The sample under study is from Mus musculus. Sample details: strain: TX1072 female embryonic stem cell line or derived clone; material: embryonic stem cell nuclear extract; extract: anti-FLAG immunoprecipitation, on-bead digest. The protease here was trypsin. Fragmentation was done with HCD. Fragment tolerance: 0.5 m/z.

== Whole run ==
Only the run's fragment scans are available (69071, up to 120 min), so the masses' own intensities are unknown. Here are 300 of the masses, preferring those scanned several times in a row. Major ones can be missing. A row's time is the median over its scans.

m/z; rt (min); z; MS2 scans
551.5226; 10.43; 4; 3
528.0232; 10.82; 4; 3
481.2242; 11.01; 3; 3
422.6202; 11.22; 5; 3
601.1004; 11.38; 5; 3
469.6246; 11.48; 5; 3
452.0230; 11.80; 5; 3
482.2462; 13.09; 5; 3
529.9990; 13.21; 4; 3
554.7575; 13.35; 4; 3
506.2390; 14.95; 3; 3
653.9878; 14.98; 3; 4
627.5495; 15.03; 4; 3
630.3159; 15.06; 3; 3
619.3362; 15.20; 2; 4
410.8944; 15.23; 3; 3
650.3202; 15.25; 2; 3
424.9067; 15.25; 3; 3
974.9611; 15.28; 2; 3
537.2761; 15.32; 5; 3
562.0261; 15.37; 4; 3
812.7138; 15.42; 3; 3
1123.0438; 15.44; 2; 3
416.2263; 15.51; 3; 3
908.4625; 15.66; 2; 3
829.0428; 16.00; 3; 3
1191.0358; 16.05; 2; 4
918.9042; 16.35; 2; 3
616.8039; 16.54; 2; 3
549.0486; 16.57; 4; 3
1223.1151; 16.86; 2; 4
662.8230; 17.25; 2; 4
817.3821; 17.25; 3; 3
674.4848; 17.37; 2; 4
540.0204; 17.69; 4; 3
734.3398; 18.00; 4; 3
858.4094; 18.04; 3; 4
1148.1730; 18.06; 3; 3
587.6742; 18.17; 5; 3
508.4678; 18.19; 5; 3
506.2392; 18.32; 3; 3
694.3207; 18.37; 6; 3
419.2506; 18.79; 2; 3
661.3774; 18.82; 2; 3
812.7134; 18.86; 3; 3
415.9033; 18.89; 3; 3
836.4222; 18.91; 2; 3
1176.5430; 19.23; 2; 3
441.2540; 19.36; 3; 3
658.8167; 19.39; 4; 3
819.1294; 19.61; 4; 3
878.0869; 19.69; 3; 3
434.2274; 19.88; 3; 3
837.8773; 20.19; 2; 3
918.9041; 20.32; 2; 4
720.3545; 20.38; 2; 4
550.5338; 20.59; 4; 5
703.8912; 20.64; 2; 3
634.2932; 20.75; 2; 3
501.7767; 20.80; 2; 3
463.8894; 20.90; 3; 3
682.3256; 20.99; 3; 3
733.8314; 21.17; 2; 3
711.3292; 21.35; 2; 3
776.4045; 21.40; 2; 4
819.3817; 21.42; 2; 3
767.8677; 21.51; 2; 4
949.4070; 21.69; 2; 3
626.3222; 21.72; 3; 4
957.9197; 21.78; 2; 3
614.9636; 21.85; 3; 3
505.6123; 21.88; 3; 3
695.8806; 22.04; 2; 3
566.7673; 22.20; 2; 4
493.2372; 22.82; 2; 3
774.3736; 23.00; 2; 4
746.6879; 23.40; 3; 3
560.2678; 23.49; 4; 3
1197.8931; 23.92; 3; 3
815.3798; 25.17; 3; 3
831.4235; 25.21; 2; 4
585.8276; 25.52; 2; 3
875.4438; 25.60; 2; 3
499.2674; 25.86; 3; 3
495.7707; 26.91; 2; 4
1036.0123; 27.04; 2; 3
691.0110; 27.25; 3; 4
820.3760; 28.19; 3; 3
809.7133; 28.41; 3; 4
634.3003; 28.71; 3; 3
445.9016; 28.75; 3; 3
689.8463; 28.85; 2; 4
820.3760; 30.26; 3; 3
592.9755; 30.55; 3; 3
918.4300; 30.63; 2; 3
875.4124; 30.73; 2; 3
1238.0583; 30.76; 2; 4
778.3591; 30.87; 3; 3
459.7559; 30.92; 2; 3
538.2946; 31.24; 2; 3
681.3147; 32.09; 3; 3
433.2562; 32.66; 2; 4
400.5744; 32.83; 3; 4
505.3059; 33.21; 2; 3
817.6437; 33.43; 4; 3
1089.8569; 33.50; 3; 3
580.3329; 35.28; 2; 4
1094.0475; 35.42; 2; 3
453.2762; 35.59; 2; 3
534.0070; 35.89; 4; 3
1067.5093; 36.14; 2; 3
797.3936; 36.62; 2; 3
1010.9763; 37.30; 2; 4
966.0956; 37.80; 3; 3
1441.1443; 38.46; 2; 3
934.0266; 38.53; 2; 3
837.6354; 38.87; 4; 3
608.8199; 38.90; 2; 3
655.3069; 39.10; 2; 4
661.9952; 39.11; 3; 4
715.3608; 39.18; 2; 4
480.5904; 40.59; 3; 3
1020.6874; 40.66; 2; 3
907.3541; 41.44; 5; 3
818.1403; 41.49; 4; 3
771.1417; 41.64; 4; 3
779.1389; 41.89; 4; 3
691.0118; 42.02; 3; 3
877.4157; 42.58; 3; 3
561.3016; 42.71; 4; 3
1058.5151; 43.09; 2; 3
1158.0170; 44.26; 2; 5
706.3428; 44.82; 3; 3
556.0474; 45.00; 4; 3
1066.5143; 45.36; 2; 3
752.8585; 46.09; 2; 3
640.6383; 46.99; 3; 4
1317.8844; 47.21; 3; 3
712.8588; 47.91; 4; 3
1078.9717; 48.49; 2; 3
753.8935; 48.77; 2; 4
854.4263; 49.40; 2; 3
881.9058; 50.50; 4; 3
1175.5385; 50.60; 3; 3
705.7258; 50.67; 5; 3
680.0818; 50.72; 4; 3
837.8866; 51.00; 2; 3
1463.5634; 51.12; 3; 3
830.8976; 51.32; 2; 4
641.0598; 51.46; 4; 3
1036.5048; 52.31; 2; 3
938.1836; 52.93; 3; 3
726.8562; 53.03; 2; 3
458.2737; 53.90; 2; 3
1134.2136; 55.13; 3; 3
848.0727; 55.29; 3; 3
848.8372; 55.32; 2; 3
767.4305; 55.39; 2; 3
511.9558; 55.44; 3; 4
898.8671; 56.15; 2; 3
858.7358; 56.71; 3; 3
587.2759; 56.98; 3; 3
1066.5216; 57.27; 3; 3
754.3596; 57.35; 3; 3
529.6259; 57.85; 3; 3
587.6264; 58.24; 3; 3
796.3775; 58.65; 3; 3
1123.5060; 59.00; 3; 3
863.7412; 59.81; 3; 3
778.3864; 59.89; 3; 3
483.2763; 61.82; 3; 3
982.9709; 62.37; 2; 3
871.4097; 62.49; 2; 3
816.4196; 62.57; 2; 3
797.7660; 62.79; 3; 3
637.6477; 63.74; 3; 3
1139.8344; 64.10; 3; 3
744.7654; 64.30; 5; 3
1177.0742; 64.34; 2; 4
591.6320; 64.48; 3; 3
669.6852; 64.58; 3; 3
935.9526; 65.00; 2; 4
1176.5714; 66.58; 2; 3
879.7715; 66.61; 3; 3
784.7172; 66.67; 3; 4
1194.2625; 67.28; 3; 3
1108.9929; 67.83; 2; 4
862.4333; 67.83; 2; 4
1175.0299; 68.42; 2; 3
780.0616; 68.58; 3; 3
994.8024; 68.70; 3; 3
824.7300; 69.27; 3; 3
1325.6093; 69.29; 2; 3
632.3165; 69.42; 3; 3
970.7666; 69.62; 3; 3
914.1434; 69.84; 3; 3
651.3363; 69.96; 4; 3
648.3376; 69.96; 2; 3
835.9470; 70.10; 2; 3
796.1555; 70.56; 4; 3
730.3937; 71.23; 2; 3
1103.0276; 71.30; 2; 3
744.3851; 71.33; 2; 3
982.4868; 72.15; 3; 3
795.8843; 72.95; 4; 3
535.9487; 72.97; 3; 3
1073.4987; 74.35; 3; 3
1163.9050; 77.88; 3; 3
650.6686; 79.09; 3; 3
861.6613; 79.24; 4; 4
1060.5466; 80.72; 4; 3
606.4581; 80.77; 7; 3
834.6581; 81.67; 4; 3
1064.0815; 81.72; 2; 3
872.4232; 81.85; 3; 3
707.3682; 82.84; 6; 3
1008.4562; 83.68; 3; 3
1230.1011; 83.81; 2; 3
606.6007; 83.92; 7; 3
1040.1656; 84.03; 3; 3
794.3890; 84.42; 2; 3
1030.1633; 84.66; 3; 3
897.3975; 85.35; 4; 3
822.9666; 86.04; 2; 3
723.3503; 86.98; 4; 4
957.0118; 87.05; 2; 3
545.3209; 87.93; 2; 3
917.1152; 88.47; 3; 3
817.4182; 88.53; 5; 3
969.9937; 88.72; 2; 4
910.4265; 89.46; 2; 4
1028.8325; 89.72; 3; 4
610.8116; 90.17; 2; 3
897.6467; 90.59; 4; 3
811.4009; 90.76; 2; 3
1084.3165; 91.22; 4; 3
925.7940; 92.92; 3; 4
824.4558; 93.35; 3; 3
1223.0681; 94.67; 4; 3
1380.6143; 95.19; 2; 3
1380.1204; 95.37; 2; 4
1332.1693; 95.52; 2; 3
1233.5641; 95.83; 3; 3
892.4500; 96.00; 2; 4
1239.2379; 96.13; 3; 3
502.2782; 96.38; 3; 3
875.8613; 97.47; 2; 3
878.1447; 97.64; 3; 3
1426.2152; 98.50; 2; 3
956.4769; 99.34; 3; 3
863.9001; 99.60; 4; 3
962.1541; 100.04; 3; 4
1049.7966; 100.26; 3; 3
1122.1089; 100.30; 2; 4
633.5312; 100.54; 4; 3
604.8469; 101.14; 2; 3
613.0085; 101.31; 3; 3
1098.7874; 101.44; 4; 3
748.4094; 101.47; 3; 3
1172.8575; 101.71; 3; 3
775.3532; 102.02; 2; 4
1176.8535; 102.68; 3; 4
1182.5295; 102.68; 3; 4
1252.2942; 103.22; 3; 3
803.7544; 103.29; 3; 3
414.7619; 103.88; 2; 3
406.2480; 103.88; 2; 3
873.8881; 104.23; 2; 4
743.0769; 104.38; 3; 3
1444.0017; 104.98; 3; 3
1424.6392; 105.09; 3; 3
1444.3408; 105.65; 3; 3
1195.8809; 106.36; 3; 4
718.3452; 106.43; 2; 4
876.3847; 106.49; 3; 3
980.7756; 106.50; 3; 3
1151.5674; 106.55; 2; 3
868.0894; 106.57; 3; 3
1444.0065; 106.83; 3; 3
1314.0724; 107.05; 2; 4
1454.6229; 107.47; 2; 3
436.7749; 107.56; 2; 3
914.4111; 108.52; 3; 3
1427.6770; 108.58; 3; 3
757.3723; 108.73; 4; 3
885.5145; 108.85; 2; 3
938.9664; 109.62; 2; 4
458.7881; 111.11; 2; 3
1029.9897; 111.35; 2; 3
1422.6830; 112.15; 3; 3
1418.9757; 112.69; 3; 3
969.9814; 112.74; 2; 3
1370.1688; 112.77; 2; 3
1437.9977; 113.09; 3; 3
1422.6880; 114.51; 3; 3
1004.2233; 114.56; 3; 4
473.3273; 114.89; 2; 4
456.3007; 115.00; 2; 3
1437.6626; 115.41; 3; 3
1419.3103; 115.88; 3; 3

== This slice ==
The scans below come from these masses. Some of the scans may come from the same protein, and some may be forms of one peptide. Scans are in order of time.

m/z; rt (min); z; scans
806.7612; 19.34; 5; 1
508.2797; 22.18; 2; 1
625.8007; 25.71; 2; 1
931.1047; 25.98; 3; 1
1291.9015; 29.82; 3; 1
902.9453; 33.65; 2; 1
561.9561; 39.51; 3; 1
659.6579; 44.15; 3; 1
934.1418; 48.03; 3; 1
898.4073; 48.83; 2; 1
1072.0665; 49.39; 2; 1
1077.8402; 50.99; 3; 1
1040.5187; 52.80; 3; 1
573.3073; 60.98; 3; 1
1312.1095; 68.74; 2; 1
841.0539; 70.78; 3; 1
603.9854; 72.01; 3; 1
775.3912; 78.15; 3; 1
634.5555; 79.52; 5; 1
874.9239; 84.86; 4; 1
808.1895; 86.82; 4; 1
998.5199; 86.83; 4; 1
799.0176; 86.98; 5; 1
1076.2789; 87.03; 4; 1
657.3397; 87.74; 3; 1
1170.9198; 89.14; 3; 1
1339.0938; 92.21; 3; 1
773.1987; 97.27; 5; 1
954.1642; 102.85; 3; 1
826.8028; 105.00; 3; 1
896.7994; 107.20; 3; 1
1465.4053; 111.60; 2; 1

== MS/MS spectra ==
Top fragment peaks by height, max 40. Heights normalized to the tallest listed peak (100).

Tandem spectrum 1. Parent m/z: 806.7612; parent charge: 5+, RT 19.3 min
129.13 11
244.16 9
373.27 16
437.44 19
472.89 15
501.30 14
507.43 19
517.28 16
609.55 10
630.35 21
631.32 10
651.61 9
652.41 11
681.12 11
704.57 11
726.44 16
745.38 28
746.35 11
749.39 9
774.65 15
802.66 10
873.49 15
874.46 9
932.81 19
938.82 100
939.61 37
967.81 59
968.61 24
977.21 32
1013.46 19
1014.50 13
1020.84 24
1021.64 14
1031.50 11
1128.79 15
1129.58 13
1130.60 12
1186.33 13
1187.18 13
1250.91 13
ID: RASSDLDQASVSPSEEDSESPSESEKTSDQDFTPEKK [90%]
From: Hepatoma-derived growth factor-related protein 2 (Hdgfl2, Q3UMU9)
Ion assignments: y4 (501.30), y6 (749.39), y17^2+ (977.21), y18^2+ (1020.84), y20^2+ (1128.79), y21^2+ (1186.33), y22^2+ (1250.91), y25^3+ (938.82), y26^3+ (967.81), b5 (517.28), b6 (630.35), b7 (745.38), b7^2+ (373.27), b8 (873.49), b8^2+ (437.44), b9^2+ (472.89), b10 (1031.50), b12^2+ (609.55), b23-H2O^2+ (1187.18), a1 or y1-H2O (129.13), b10-H2O or b29^3+ (1013.46), b6 M+1 (631.32), b7 M+1 (746.35), b8 M+1 (874.46)

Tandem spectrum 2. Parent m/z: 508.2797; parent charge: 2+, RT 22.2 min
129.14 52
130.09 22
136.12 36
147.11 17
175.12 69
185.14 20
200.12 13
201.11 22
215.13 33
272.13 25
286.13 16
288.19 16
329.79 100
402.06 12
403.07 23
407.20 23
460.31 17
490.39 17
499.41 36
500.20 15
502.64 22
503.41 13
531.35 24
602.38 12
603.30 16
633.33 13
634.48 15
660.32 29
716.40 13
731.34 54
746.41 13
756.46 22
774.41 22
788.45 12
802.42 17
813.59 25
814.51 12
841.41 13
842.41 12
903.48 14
ID: unassigned

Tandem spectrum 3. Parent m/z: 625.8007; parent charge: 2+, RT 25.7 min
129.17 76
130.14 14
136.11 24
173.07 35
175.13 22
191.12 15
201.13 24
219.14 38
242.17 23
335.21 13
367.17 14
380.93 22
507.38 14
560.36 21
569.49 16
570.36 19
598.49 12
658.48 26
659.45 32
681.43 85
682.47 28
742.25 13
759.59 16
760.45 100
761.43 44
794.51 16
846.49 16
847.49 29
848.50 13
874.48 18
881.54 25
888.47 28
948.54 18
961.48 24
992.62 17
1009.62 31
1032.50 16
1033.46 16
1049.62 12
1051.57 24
ID: FAASNPCGSIQR [99%]
From: Midasin (Mdn1, A2ANY6)
Ion assignments: y1 (175.13), y5 (560.36), y7 (760.45), y7^2+ (380.93), y8 (874.48), y9 (961.48), y10 (1032.50), b2 (219.14), b10 (948.54), b2-H2O (201.13), b6-H2O (570.36), a2 (191.12), y7 M+1 (761.43)

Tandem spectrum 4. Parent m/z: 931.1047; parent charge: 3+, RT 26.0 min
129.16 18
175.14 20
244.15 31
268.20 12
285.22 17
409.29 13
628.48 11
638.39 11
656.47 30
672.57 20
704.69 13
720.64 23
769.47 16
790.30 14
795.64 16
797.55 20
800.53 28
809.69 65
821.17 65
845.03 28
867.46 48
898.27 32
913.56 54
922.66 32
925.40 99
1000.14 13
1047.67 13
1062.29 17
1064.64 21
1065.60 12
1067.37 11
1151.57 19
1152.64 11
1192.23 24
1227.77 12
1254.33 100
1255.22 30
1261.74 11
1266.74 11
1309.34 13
ID: KRPYNSIYETREPTEEEMEAYR [90%]
From: Pre-mRNA-splicing factor SLU7 (Slu7, Q8BHJ9)
Ion assignments: y1 (175.14), y3 (409.29), y13^2+ (821.17), y17^2+ (1067.37), b2 (285.22), b9 (1151.57), b11^2+ (704.69), b12^2+ (769.47), b17^2+ (1062.29), b19^2+ (1192.23), b20^2+ (1227.77), b21^2+ (1309.34), b2-NH3 (268.20), y20^2+ or y10 (1254.33), precursor-H2O^3+ (925.40), b9 M+1 (1152.64)

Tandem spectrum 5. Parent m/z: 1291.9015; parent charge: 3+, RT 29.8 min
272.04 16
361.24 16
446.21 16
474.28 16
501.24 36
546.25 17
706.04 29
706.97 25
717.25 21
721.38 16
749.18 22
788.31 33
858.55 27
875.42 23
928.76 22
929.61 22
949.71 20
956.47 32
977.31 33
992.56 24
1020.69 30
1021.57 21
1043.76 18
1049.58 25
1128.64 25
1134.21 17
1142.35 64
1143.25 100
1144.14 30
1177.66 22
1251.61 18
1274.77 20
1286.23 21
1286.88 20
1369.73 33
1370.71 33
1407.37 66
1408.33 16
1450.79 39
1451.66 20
Relative to scan 1, the neutral mass is about 156.09 Da lighter. The peaks in common include that scan's y4, y6, y17^2+, y18^2+ and y20^2+. Shifted by that mass: that scan's b5 to 361.24 (b4 here), b6 to 474.28 (b5 here), b8 to 717.25 (b7 here), b10 to 875.42 (b9 here).
ID: ASSDLDQASVSPSEEDSESPSESEKTSDQDFTPEKK [90%]
From: Hepatoma-derived growth factor-related protein 2 (Hdgfl2, Q3UMU9)
Ion assignments: y4 (501.24), y6 (749.18), y8 (992.56), y16^2+ (928.76), y17^2+ (977.31), y18^2+ (1020.69), y20^2+ (1128.64), y25^2+ (1407.37), y26^2+ (1450.79), y31^3+ (1134.21), b4 (361.24), b5 (474.28), b7 (717.25), b8 (788.31), b9 (875.42), b10-H2O (956.47), a5 (446.21), precursor-H2O^3+ (1286.23)

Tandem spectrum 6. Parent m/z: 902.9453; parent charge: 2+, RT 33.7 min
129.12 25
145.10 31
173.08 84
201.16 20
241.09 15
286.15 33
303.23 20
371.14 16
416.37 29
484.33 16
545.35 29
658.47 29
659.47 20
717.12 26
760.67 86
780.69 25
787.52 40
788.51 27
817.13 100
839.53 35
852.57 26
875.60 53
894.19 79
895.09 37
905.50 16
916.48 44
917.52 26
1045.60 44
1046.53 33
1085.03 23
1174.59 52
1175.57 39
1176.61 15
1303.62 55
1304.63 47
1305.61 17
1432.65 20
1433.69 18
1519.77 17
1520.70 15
ID: TALSEEEEEELELRK [99%]
From: Midasin (Mdn1, A2ANY6)
Ion assignments: y2 (303.23), y3 (416.37), y4 (545.35), y5 (658.47), y6 (787.52), y7 (916.48), y8 (1045.60), y9 (1174.59), y10 (1303.62), y11 (1432.65), y11^2+ (717.12), y12 (1519.77), y12^2+ (760.67), y13^2+ (817.13), y14^2+ (852.57), b2 (173.08), b3 (286.15), y1-H2O (129.12), b5-H2O (484.33), a2 (145.10), precursor-H2O^2+ (894.19), y7 M+1 (917.52), y8 M+1 (1046.53), y9 M+1 (1175.57), y10 M+1 (1304.63), y11 M+1 (1433.69), y12 M+1 (1520.70)

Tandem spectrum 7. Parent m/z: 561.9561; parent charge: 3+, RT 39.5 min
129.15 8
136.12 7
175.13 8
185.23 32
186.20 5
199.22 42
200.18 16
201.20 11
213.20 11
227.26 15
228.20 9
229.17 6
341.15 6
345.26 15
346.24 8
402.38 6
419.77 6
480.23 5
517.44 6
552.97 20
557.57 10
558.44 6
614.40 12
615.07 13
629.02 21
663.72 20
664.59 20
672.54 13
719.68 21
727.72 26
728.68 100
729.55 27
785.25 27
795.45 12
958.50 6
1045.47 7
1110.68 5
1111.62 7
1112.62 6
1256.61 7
ID: INDNLSTVNEGVSPPK [90%]
From: Suppression of tumorigenicity 7 (St7, D6RHR0)
Ion assignments: y3 (341.15), y11^2+ (557.57), y12^2+ (614.40), y14^2+ (728.68), b12 (1256.61), b12^2+ (629.02), b13^2+ (672.54), y1-H2O (129.15), y2-NH3 (227.26), b13-H2O^2+ or b13-NH3^2+ (663.72)

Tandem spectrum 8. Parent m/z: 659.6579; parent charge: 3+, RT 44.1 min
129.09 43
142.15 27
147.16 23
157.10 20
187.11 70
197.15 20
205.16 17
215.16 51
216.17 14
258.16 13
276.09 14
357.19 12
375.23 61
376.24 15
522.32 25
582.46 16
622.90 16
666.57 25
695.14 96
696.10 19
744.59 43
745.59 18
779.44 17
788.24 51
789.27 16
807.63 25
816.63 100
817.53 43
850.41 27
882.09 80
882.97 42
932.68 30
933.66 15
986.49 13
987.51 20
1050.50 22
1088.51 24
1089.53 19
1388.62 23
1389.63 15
ID: LTMGSVGSGVTHAQEFPMK [99%]
From: Leucine zipper putative tumor suppressor 3 (Lzts3, A2AHG0)
Ion assignments: y1 (147.16), y3 (375.23), y4 (522.32), y6 (779.44), y7 (850.41), y8 (987.51), y9 (1088.51), y11^2+ (622.90), y12^2+ (666.57), y13 (1388.62), y13^2+ (695.14), y14^2+ (744.59), y15^2+ (788.24), y16^2+ (816.63), y17^2+ (882.09), y18^2+ (932.68), b2 (215.16), y1-H2O (129.09), y3-H2O (357.19), y16-H2O^2+ (807.63), b2-H2O (197.15), a2 (187.11), y3 M+1 (376.24), y9 M+1 (1089.53), y13 M+1 (1389.63)

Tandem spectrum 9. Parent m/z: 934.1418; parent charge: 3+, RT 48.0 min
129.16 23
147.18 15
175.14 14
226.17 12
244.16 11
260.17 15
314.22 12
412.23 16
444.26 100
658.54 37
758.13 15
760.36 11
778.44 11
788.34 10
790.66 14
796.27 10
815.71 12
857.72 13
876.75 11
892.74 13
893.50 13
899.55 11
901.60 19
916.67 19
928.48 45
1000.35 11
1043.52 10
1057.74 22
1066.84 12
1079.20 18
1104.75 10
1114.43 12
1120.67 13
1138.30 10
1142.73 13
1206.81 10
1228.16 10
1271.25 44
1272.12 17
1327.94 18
ID: VVSENSRQELASQAERAEELGQELK [90%]
From: Nuclear mitotic apparatus protein 1 (Numa1, E9Q7G0)
Ion assignments: y1 (147.18), y2 (260.17), y20^3+ (758.13), y21^3+ (796.27), b19^2+ (1057.74), b20^2+ (1114.43), b22^2+ (1206.81), b23^2+ (1271.25), b24^2+ (1327.94), y1-H2O (129.16), b10 or b21^2+ (1142.73)

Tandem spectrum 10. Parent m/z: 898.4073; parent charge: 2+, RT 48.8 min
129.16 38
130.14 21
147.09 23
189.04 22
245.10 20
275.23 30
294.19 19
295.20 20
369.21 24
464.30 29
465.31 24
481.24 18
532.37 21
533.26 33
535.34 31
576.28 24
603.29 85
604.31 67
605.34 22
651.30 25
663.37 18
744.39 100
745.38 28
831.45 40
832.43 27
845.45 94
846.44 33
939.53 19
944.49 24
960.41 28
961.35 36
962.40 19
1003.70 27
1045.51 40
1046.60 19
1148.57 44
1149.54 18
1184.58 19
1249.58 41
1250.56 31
ID: GMVDGSTCTVTPNPNFR [99%]
From: Midasin (Mdn1, A2ANY6)
Ion assignments: y4 (533.26), y6 (744.39), y7 (845.45), y8 (944.49), y9 (1045.51), y10 (1148.57), y11 (1249.58), b2 (189.04), y6 M+1 (745.38), y7 M+1 (846.44), y9 M+1 (1046.60), y11 M+1 (1250.56)

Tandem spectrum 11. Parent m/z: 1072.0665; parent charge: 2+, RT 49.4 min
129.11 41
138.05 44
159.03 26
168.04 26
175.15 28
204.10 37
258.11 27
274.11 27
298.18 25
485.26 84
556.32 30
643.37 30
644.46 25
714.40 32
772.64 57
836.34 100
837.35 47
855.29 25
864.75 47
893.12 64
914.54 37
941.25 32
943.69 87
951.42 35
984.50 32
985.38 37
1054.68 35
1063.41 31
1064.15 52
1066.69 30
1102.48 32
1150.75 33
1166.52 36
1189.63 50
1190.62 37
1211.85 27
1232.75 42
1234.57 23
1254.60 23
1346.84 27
ID: SAVTGPSPTGVSSTSLASAPLQK [99%]
From: Proline and serine-rich protein 3 (Proser3, Q7TSA6)
Ion assignments: y4 (485.26), y5 (556.32), y6 (643.37), y7 (714.40), y9 (914.54), y11 (1102.48), y12 (1189.63), y16^2+ (772.64), y18^2+ (864.75), y19^2+ (893.12), y20^2+ (943.69), b2 (159.03), b3 (258.11), b10 (855.29), y1-H2O (129.11), precursor-H2O^2+ (1063.41), y12 M+1 (1190.62)

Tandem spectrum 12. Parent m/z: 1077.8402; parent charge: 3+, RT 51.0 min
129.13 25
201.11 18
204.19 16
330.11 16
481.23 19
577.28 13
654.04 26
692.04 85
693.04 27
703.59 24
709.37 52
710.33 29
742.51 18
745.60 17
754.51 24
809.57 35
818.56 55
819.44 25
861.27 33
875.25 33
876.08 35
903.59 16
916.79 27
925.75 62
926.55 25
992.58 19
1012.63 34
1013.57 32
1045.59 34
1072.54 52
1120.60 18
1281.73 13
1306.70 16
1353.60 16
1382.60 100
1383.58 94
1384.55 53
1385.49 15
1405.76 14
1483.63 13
ID: IKETKEVYEGEVTELTPCETENPMGGYGK [90%]
From: RuvB-like 1 (Ruvbl1, P60122)
Ion assignments: y2 (204.19), y5 (481.23), y7 (709.37), y13 (1382.60), y13^2+ (692.04), y14 (1483.63), y14^2+ (742.51), b9 (1120.60), b11 (1306.70), b11^2+ (654.04), b12 (1405.76), b12^2+ (703.59), b14^2+ (818.56), b15^2+ (875.25), b16^2+ (925.75), y1-H2O (129.13), b14-H2O^2+ (809.57), b16-H2O^2+ (916.79), y7 M+1 (710.33), y13 M+1 (1383.58)

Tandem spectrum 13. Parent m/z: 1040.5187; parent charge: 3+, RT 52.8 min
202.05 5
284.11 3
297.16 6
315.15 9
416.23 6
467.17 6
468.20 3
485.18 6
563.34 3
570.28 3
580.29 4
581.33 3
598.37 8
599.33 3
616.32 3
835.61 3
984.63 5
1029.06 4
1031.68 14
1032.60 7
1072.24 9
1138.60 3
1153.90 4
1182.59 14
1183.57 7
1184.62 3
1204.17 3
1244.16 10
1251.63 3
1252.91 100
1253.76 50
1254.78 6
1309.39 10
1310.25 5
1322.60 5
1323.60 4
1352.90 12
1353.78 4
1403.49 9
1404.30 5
ID: NSLTSLPTYSSSYSQHLAPLSASTSHINR [90%]
From: Leucine zipper putative tumor suppressor 3 (Lzts3, A2AHG0)
Ion assignments: y11 (1182.59), y20^2+ (1072.24), y22^2+ (1204.17), y23^2+ (1252.91), y24^2+ (1309.39), y25^2+ (1352.90), y26^2+ (1403.49), b2 (202.05), b3 (315.15), b4 (416.23), b6 (616.32), b3-H2O (297.16), b5-H2O (485.18), b6-H2O (598.37), y11 M+1 (1183.57)

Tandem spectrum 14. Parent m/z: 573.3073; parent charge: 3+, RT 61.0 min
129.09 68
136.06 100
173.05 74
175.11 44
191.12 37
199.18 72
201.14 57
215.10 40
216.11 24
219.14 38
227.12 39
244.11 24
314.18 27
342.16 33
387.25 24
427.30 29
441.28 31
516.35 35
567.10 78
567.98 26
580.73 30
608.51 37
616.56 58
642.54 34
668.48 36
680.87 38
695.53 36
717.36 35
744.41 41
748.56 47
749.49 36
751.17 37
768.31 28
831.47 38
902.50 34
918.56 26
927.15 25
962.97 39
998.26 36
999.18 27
ID: QDLEAEVSKLTGEVAK via the M+1 peak [85%]
From: Protein diaphanous homolog 1 (Diaph1, O08808)
Ion assignments: y7 (717.36), y10^2+ (516.35), y11^2+ (580.73), y12^2+ (616.56), y13^2+ (680.87), b2 (244.11), y1-H2O (129.09), b7-NH3 (768.31), precursor-H2O^3+ (567.10)

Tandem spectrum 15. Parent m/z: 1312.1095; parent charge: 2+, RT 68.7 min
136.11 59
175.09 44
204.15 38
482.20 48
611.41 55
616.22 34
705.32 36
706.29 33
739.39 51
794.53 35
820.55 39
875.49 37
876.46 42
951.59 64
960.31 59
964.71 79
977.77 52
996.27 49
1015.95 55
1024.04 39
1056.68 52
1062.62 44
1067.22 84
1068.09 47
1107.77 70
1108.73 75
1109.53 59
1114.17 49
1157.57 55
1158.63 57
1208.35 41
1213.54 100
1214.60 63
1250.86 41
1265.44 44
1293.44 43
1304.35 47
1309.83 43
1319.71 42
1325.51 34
ID: FTGTNIAPDEHVQPQLMFDYDGK [90%]
From: Pre-mRNA-splicing factor SLU7 (Slu7, Q8BHJ9)
Ion assignments: y2 (204.15), y4 (482.20), y7 (875.49), y10 (1213.54), b7 (705.32), b6-H2O (616.22), immonium Y (136.11), y10 M+1 (1214.60)

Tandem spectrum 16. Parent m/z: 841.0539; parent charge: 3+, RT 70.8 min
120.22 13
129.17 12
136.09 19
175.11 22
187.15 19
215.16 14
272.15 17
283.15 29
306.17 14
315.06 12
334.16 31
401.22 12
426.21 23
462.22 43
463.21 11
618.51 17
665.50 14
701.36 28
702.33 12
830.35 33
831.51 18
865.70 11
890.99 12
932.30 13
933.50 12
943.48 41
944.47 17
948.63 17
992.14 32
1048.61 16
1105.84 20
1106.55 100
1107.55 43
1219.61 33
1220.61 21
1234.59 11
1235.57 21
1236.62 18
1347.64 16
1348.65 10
ID: FYDLSDSDSDLSDEESKILSQK [90%]
From: ESF1 homolog (Esf1, Q3V1V3)
Ion assignments: y8 (932.30), y16^2+ (890.99), y17^2+ (948.63), y18^2+ (992.14), y19^2+ (1048.61), y20^2+ (1105.84), b3 (426.21), b8 (943.48), y1-H2O (129.17), a2 (283.15), immonium F (120.22), immonium Y (136.09), b8 M+1 (944.47)

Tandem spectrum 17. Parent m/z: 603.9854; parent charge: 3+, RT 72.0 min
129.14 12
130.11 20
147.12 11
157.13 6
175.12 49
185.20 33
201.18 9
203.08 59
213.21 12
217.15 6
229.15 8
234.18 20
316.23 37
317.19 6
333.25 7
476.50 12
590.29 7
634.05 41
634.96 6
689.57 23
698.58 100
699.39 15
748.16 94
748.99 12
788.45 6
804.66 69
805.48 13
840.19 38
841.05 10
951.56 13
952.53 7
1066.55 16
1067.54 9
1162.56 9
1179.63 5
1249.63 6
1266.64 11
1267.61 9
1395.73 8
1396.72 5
ID: MALVESLDYLRGEVSK [99%]
From: Midasin (Mdn1, A2ANY6)
Ion assignments: y1 (147.12), y2 (234.18), y3 (333.25), y7 (788.45), y8 (951.56), y8^2+ (476.50), y9 (1066.55), y10 (1179.63), y10^2+ (590.29), y11 (1266.64), y11^2+ (634.05), y12 (1395.73), y12^2+ (698.58), y13^2+ (748.16), y14^2+ (804.66), y15^2+ (840.19), b2 (203.08), y1-H2O (129.14), y1-NH3 (130.11), y2-NH3 (217.15), y10-NH3 (1162.56), y11-NH3 (1249.63), y12-H2O^2+ (689.57), a2 (175.12), y8 M+1 (952.53), y9 M+1 (1067.54), y11 M+1 (1267.61), y12 M+1 (1396.72)

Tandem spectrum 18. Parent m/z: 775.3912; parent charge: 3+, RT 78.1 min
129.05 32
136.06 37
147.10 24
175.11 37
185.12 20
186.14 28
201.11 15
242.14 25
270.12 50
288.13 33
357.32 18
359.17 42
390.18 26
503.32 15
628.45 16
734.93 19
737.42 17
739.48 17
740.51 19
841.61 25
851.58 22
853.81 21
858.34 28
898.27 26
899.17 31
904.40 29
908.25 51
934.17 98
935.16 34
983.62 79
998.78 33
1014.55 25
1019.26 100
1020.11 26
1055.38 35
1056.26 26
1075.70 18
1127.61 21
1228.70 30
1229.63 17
ID: SSLAVADSDHLTIYNAYLGWK [99%]
From: ATP-dependent RNA helicase DHX29 (Dhx29, Q6PGC1)
Ion assignments: y3 (390.18), y4 (503.32), y7 (851.58), y8 (1014.55), y9 (1127.61), y10 (1228.70), y15^2+ (898.27), y16^2+ (934.17), y18^2+ (1019.26), y19^2+ (1075.70), b2 (175.11), b3 (288.13), b4 (359.17), y1-H2O (129.05), b3-H2O (270.12), y1 or a2 (147.10), y6 or b14^2+ (737.42), y17^2+ or b10 (983.62), immonium Y (136.06), y10 M+1 (1229.63)

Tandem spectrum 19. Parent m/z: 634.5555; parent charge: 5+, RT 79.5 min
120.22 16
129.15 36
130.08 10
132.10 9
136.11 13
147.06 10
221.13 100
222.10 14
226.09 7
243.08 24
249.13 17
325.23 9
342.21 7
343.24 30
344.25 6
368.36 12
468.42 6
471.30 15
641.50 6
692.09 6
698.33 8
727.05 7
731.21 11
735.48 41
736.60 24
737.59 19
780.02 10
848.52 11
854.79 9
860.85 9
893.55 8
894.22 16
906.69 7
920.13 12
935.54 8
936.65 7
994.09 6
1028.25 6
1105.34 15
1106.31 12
ID: ELLSPGTIHSNTPLILVNAVYFK(me)GKWEK [35%]; alternatively ELLSPGTIHSNTPLILVNAVYFKGK(me)WEK [35%]
Positional isomers that this scan does not fully resolve.
From: SPI3C (Serpinb6c, Q8VHQ0), if the peptide is right
Ion assignments under the best match: y1 (147.06), b2 (243.08), b7 (698.33), b14^2+ (731.21), b17^2+ (893.55), b24^3+ (860.85), y1-H2O (129.15), b2-NH3 (226.09), y19-H2O^3+ or y19-NH3^3+ (735.48), immonium F (120.22), immonium Y (136.11)

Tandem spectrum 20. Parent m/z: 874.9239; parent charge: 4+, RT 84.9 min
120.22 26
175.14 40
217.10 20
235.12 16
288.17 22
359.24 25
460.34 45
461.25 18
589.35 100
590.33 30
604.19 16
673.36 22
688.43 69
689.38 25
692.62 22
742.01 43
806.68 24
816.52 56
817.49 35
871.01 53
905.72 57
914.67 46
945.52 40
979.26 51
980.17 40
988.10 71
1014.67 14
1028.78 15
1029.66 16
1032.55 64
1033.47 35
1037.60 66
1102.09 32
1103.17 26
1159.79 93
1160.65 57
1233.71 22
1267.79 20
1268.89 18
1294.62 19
ID: LFVAHKQEGNQMVEESFVEDFSEQVETAIR [99%]
From: Midasin (Mdn1, A2ANY6)
Ion assignments: y1 (175.14), y2 (288.17), y3 (359.24), y4 (460.34), y5 (589.35), y6 (688.43), y7 (816.52), y8 (945.52), y9 (1032.55), y11 (1294.62), b12^2+ (692.62), b13^2+ (742.01), b14^2+ (806.68), b15^2+ (871.01), b16^2+ (914.67), b17^2+ (988.10), b18^2+ (1037.60), b19^2+ (1102.09), b20^2+ (1159.79), b18-H2O^2+ (1028.78), b22-H2O^2+ (1267.79), immonium F (120.22), y4 M+1 (461.25), y5 M+1 (590.33), y6 M+1 (689.38), y7 M+1 (817.49), y9 M+1 (1033.47)

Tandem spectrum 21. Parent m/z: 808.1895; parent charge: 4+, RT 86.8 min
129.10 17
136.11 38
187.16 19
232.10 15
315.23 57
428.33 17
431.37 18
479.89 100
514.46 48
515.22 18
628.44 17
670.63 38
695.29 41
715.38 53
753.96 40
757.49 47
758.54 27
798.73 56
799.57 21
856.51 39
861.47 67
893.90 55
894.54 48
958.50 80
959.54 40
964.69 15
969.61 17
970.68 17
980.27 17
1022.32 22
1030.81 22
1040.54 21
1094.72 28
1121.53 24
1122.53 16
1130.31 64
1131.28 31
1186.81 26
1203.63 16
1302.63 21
ID: FFQKEQALSALQLEHTSTQALVSELLPAK via the M+2 peak [90%]
From: Nuclear mitotic apparatus protein 1 (Numa1, E9Q7G0)
Ion assignments: y3 (315.23), y4 (428.33), y6 (670.63), y7 (757.49), y8 (856.51), y9 (969.61), y10 (1040.54), b17^2+ (980.27), b19^2+ (1094.72), b20^2+ (1130.31), b20^3+ (753.96), b21^2+ (1186.81), y1-H2O (129.10), b7-H2O (861.47), b7-H2O^2+ (431.37), b18^2+ or y19-H2O^2+ (1030.81), b20-H2O^2+ or b20-NH3^2+ (1121.53), y7 M+1 (758.54)

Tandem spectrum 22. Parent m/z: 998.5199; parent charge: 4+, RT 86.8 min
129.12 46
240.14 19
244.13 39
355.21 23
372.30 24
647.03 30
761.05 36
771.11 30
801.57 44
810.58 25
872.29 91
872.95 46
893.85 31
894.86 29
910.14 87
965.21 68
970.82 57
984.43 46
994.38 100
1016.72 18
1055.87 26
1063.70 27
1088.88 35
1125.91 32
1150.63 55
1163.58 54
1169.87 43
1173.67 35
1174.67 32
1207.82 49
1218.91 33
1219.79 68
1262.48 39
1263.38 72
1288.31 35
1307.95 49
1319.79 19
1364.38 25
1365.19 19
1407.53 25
ID: KEIIQDVTLHDLDVANARPQGGQDILSMMGQLMKPK via the M+1 peak [75%]
From: RuvB-like 1 (Ruvbl1, P60122), if the peptide is right
Ion assignments: y2 (244.13), y3 (372.30), y7 (801.57), y9 (1063.70), y10 (1150.63), y11 (1263.38), y26^2+ (1407.53), y27^3+ (984.43), y29^3+ (1055.87), y30^3+ (1088.88), y32^3+ (1169.87), y35^3+ (1288.31), b11^2+ (647.03), b13^2+ (761.05), b18^2+ (1016.72), b24^2+ (1307.95), b24^3+ (872.29), b25^2+ (1364.38), b25^3+ (910.14), b31^3+ (1125.91), b32^3+ (1163.58), y1-H2O (129.12), b2-H2O (240.14), y3-NH3 or b6-H2O^2+ (355.21), b14^2+ or y14^2+ (810.58)

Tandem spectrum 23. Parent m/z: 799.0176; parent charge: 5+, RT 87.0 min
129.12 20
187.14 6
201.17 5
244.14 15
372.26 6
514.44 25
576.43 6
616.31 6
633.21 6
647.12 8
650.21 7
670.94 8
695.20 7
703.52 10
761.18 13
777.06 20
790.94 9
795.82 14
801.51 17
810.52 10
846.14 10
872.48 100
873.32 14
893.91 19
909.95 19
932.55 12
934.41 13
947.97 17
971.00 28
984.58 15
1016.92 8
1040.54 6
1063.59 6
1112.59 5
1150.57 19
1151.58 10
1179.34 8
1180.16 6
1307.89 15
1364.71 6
ID: KEIIQDVTLHDLDVANARPQGGQDILSMMGQLMKPK via the M+1 peak [65%]; alternatively KEIIQDVTLHDLDVANAR(cit)PQGGQDILSMMGQLMKPK [5%]; alternatively KEIIQDVTLHDLDVAN(deam)ARPQGGQDILSMMGQLMKPK [5%]
From: RuvB-like 1 (Ruvbl1, P60122), if the peptide is right
Ion assignments under the best match: y2 (244.14), y3 (372.26), y5 (616.31), y7 (801.51), y8 (932.55), y9 (1063.59), y10 (1150.57), y27^3+ (984.58), b9 (1040.54), b11^2+ (647.12), b12^2+ (703.52), b13^2+ (761.18), b15^2+ (846.14), b18^2+ (1016.92), b24^2+ (1307.89), b24^3+ (872.48), b25^2+ (1364.71), b25^3+ (909.95), y1-H2O (129.12), b14^2+ or y14^2+ (810.52), y10 M+1 (1151.58)

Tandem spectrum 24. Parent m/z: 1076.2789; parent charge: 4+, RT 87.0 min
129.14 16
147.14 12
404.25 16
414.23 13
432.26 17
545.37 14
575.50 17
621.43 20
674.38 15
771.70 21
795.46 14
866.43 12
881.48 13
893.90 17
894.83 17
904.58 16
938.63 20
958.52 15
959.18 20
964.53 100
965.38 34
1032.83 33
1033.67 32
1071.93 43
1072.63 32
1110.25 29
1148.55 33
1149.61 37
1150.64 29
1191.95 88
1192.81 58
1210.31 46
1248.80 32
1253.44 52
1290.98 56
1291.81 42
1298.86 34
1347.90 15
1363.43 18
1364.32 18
ID: SSSGLLEWDSKSDALETLGFLNHYQMKNPNGPYPYTLK via the M+1 peak [60%]; alternatively SSSGLLEWDSKSDALETLGFLNHYQMKNPN(deam)GPYPYTLK [10%]; alternatively SSSGLLEWDSKSDALETLGFLNHYQMKN(deam)PNGPYPYTLK [5%]; alternatively SSSGLLEWDSKSDALETLGFLN(deam)HYQMKNPNGPYPYTLK [5%]
From: Heterogeneous nuclear ribonucleoprotein L (Hnrnpl, Q8R081), if the peptide is right
Ion assignments under the best match: y1 (147.14), y5 (621.43), y7 (881.48), y8 (938.63), y10 (1149.61), y10^2+ (575.50), y20^2+ (1191.95), y22^2+ (1298.86), y22^3+ (866.43), y23^2+ (1363.43), y31^3+ (1210.31), y33^3+ (1290.98), b5 (432.26), b6 (545.37), b7 (674.38), y1-H2O (129.14), b5-H2O (414.23), b21-H2O^2+ (1110.25), a5 (404.25), precursor-H2O^4+ (1071.93), y10 M+1 (1150.64)

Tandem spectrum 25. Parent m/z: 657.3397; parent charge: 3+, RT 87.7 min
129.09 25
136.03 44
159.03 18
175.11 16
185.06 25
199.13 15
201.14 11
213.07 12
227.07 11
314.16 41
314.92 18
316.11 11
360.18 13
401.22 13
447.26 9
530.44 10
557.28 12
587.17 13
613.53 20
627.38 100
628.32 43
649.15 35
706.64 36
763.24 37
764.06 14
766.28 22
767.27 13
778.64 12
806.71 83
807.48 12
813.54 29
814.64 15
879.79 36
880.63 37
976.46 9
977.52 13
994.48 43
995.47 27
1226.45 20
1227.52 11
ID: ERFEGFLDYSVPEILR [99%]
From: ATP-dependent RNA helicase DHX29 (Dhx29, Q6PGC1)
Ion assignments: y1 (175.11), y3 (401.22), y3^2+ (201.14), y4 (530.44), y5 (627.38), y5^2+ (314.16), y7 (813.54), b6 (766.28), b8 (994.48), y8 or b8-H2O (976.46), immonium Y (136.03), y5 M+1 (628.32), b6 M+1 (767.27), y7 M+1 (814.64), b8 M+1 (995.47)

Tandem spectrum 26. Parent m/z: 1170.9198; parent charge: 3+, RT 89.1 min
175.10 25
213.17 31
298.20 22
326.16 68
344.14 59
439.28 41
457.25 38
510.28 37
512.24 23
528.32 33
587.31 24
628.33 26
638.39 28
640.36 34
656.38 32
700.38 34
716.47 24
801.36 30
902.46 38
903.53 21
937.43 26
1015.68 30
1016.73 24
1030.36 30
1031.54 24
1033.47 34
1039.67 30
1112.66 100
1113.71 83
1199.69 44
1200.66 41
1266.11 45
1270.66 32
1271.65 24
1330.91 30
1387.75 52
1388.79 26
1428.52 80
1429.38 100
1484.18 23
ID: ETLLAQPVEWKPSGTEQCQDASPLSVEGELLR [90%]
From: Midasin (Mdn1, A2ANY6)
Ion assignments: y1 (175.10), y5 (587.31), y6 (716.47), y8 (902.46), y9 (1015.68), y10 (1112.66), y11 (1199.69), y12 (1270.66), y17^2+ (937.43), y23^2+ (1266.11), y26^2+ (1428.52), b3 (344.14), b4 (457.25), b5 (528.32), b6 (656.38), y4-H2O (512.24), b2-H2O (213.17), b3-H2O (326.16), b4-H2O (439.28), b5-H2O (510.28), b6-H2O (638.39), a6 (628.33), y8 M+1 (903.53), y10 M+1 (1113.71), y11 M+1 (1200.66), y12 M+1 (1271.65)

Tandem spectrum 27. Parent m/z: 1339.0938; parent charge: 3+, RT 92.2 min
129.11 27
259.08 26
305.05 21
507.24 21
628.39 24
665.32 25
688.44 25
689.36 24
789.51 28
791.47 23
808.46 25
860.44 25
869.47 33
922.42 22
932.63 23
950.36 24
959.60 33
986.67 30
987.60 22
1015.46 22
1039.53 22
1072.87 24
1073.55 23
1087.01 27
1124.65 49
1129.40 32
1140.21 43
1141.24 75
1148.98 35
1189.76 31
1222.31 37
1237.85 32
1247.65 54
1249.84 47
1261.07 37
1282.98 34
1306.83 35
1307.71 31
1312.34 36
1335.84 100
ID: unknown

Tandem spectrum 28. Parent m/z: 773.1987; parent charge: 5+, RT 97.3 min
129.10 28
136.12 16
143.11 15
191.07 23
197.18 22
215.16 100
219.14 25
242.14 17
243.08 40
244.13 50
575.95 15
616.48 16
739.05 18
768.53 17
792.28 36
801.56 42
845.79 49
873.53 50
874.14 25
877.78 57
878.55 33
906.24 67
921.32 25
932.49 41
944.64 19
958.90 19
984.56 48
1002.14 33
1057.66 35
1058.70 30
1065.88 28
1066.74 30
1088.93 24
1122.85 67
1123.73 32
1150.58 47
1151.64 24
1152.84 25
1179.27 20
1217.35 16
ID: EIIQDVTLHDLDVANARPQGGQDILSMMGQLMKPK [90%]
From: RuvB-like 1 (Ruvbl1, P60122)
Ion assignments: y2 (244.13), y5 (616.48), y7 (801.56), y8 (932.49), y10 (1150.58), y10^2+ (575.95), y27^3+ (984.56), y30^3+ (1088.93), b2 (243.08), y1-H2O (129.10), a2 (215.16), y10 M+1 (1151.64)

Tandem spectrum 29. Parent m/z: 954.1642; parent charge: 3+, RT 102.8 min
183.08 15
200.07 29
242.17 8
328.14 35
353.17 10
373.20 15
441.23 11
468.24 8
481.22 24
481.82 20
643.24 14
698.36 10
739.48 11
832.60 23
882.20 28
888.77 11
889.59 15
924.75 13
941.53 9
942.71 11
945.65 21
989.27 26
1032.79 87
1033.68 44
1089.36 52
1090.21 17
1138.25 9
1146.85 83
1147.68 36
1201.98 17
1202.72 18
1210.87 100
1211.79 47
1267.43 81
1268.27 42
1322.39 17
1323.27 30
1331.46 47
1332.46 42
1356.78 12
ID: AQQLQDISSLLWTNMAVPSVAEFRR [99%]
From: Midasin (Mdn1, A2ANY6)
Ion assignments: y8^2+ (481.22), y13^2+ (739.48), y14^2+ (832.60), y15^2+ (888.77), y16^2+ (945.65), y17^2+ (989.27), y18^2+ (1032.79), y19^2+ (1089.36), y20^2+ (1146.85), y21^2+ (1210.87), y22^2+ (1267.43), y23^2+ (1331.46), b2 (200.07), b3 (328.14), b4 (441.23), y23-H2O^2+ (1322.39), b2-NH3 (183.08), b17-H2O^2+ (941.53)

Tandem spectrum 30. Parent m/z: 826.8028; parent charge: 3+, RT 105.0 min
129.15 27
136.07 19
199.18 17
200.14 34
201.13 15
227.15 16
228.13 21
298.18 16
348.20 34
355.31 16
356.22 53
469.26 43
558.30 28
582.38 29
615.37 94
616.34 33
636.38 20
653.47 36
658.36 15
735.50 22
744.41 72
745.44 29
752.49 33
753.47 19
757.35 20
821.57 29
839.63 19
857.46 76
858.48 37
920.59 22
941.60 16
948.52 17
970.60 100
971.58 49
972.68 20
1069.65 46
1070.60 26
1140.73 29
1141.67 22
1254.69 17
ID: NLQLLAVSVASQNAVLLEGPIGSGK [99%]
From: Midasin (Mdn1, A2ANY6)
Ion assignments: y4 (348.20), y6 (558.30), y7 (615.37), y8 (744.41), y9 (857.46), y10 (970.60), y11 (1069.65), y12 (1140.73), y13 (1254.69), b2 (228.13), b3 (356.22), b4 (469.26), b5 (582.38), b6 (653.47), b7 (752.49), y1-H2O (129.15), b6-NH3 (636.38), b8-H2O (821.57), b9-H2O (920.59), a2 (200.14), y15^2+ or b7-NH3 (735.50), b8 or y9-H2O (839.63), y7 M+1 (616.34), y8 M+1 (745.44), b7 M+1 (753.47), y9 M+1 (858.48), y10 M+1 (971.58), y11 M+1 (1070.60), y12 M+1 (1141.67)

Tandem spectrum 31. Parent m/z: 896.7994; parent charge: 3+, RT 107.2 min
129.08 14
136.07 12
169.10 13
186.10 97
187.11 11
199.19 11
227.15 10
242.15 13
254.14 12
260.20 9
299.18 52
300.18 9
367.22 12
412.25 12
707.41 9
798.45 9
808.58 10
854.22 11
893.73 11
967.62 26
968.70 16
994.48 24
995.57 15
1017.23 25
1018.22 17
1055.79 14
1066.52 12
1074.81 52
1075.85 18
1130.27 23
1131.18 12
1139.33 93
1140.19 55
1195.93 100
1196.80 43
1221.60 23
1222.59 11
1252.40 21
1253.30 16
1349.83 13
ID: ANILEDVNLDELKNLVSTQCSELK [99%]
From: Midasin (Mdn1, A2ANY6)
Ion assignments: y2 (260.20), y6 (707.41), y7 (808.58), y9 (994.48), y11 (1221.60), y12 (1349.83), y15^2+ (854.22), y17^2+ (967.62), y18^2+ (1017.23), y19^2+ (1074.81), y20^2+ (1139.33), y21^2+ (1195.93), y22^2+ (1252.40), b2 (186.10), b3 (299.18), b4 (412.25), b19^2+ (1055.79), y1-H2O (129.08), y2-H2O (242.15), y20-H2O^2+ (1130.27), b2-NH3 (169.10), y9 M+1 (995.57), y11 M+1 (1222.59)

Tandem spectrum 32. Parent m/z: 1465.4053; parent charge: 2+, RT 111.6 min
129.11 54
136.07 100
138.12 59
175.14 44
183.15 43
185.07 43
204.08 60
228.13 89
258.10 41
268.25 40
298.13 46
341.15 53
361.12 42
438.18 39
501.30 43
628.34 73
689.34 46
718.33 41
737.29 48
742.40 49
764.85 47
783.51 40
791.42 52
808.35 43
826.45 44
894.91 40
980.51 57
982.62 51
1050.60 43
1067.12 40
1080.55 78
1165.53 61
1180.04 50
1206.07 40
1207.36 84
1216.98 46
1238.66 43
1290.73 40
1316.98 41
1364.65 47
ID: unidentified

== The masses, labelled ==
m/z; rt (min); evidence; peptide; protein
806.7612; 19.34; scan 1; RASSDLDQASVSPSEEDSESPSESEKTSDQDFTPEKK; Hdgfl2
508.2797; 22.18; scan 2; unlabelled; -
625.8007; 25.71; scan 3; FAASNPCGSIQR; Mdn1
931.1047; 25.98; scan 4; KRPYNSIYETREPTEEEMEAYR; Slu7
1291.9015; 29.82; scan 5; ASSDLDQASVSPSEEDSESPSESEKTSDQDFTPEKK; Hdgfl2
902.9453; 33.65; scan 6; TALSEEEEEELELRK; Mdn1
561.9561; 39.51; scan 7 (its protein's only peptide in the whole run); INDNLSTVNEGVSPPK; St7 (rests on one peptide)
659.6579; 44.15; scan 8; LTMGSVGSGVTHAQEFPMK; Lzts3
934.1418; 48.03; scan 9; VVSENSRQELASQAERAEELGQELK; Numa1
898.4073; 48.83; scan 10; GMVDGSTCTVTPNPNFR; Mdn1
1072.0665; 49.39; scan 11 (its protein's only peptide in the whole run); SAVTGPSPTGVSSTSLASAPLQK; Proser3 (rests on one peptide)
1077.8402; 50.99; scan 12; IKETKEVYEGEVTELTPCETENPMGGYGK; Ruvbl1
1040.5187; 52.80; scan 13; NSLTSLPTYSSSYSQHLAPLSASTSHINR; Lzts3
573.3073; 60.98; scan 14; QDLEAEVSKLTGEVAK via the M+1 peak; Diaph1
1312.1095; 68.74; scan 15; FTGTNIAPDEHVQPQLMFDYDGK; Slu7
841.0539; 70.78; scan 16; FYDLSDSDSDLSDEESKILSQK; Esf1
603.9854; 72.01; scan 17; MALVESLDYLRGEVSK; Mdn1
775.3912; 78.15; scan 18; SSLAVADSDHLTIYNAYLGWK; Dhx29
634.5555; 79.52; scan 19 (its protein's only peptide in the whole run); ELLSPGTIHSNTPLILVNAVYFK(me)GKWEK (only a guess); Serpinb6c, if the peptide is right (rests on one peptide)
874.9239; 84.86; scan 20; LFVAHKQEGNQMVEESFVEDFSEQVETAIR; Mdn1
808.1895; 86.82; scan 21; FFQKEQALSALQLEHTSTQALVSELLPAK via the M+2 peak; Numa1
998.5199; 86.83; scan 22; KEIIQDVTLHDLDVANARPQGGQDILSMMGQLMKPK via the M+1 peak (uncertain); Ruvbl1, if the peptide is right
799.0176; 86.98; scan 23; KEIIQDVTLHDLDVANARPQGGQDILSMMGQLMKPK via the M+1 peak (uncertain); Ruvbl1, if the peptide is right
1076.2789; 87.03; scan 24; SSSGLLEWDSKSDALETLGFLNHYQMKNPNGPYPYTLK via the M+1 peak (uncertain); Hnrnpl, if the peptide is right
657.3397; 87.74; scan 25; ERFEGFLDYSVPEILR; Dhx29
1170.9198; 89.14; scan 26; ETLLAQPVEWKPSGTEQCQDASPLSVEGELLR; Mdn1
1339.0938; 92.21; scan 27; unlabelled; -
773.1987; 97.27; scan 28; EIIQDVTLHDLDVANARPQGGQDILSMMGQLMKPK; Ruvbl1
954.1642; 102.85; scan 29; AQQLQDISSLLWTNMAVPSVAEFRR; Mdn1
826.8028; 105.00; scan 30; NLQLLAVSVASQNAVLLEGPIGSGK; Mdn1
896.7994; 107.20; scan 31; ANILEDVNLDELKNLVSTQCSELK; Mdn1
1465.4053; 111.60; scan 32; unlabelled; -

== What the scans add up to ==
- Scans 1 and 5: 2 peptides of Hepatoma-derived growth factor-related protein 2 (Hdgfl2, Q3UMU9). These scans cover residues 172-208 of its 669 residues.
- Scans 3, 6, 10, 17, 20, 26, 29, 30 and 31: 9 peptides of Midasin (Mdn1, A2ANY6). These scans cover residues 311-335, 969-980, 2266-2282, 2866-2889, 3097-3121, 3553-3567, 4015-4046, 4447-4462 and 4474-4503 of its 5589 residues.
- Scans 4 and 15: 2 peptides of Pre-mRNA-splicing factor SLU7 (Slu7, Q8BHJ9). These scans cover residues 144-166 and 548-569 of its 585 residues.
- Scans 8 and 13: 2 peptides of Leucine zipper putative tumor suppressor 3 (Lzts3, A2AHG0). These scans cover residues 65-83 and 252-280 of its 700 residues.
- Scans 9 and 21: 2 peptides of Nuclear mitotic apparatus protein 1 (Numa1, E9Q7G0). These scans cover residues 1302-1326 and 1332-1360 of its 2094 residues.
- Scans 12 and 28: 2 peptides of RuvB-like 1 (Ruvbl1, P60122). These scans cover residues 124-152 and 233-267 of its 456 residues. Scans 22 and 23 may belong here too.
- Scans 18 and 25: 2 peptides of ATP-dependent RNA helicase DHX29 (Dhx29, Q6PGC1). These scans cover residues 996-1011 and 1125-1145 of its 1365 residues.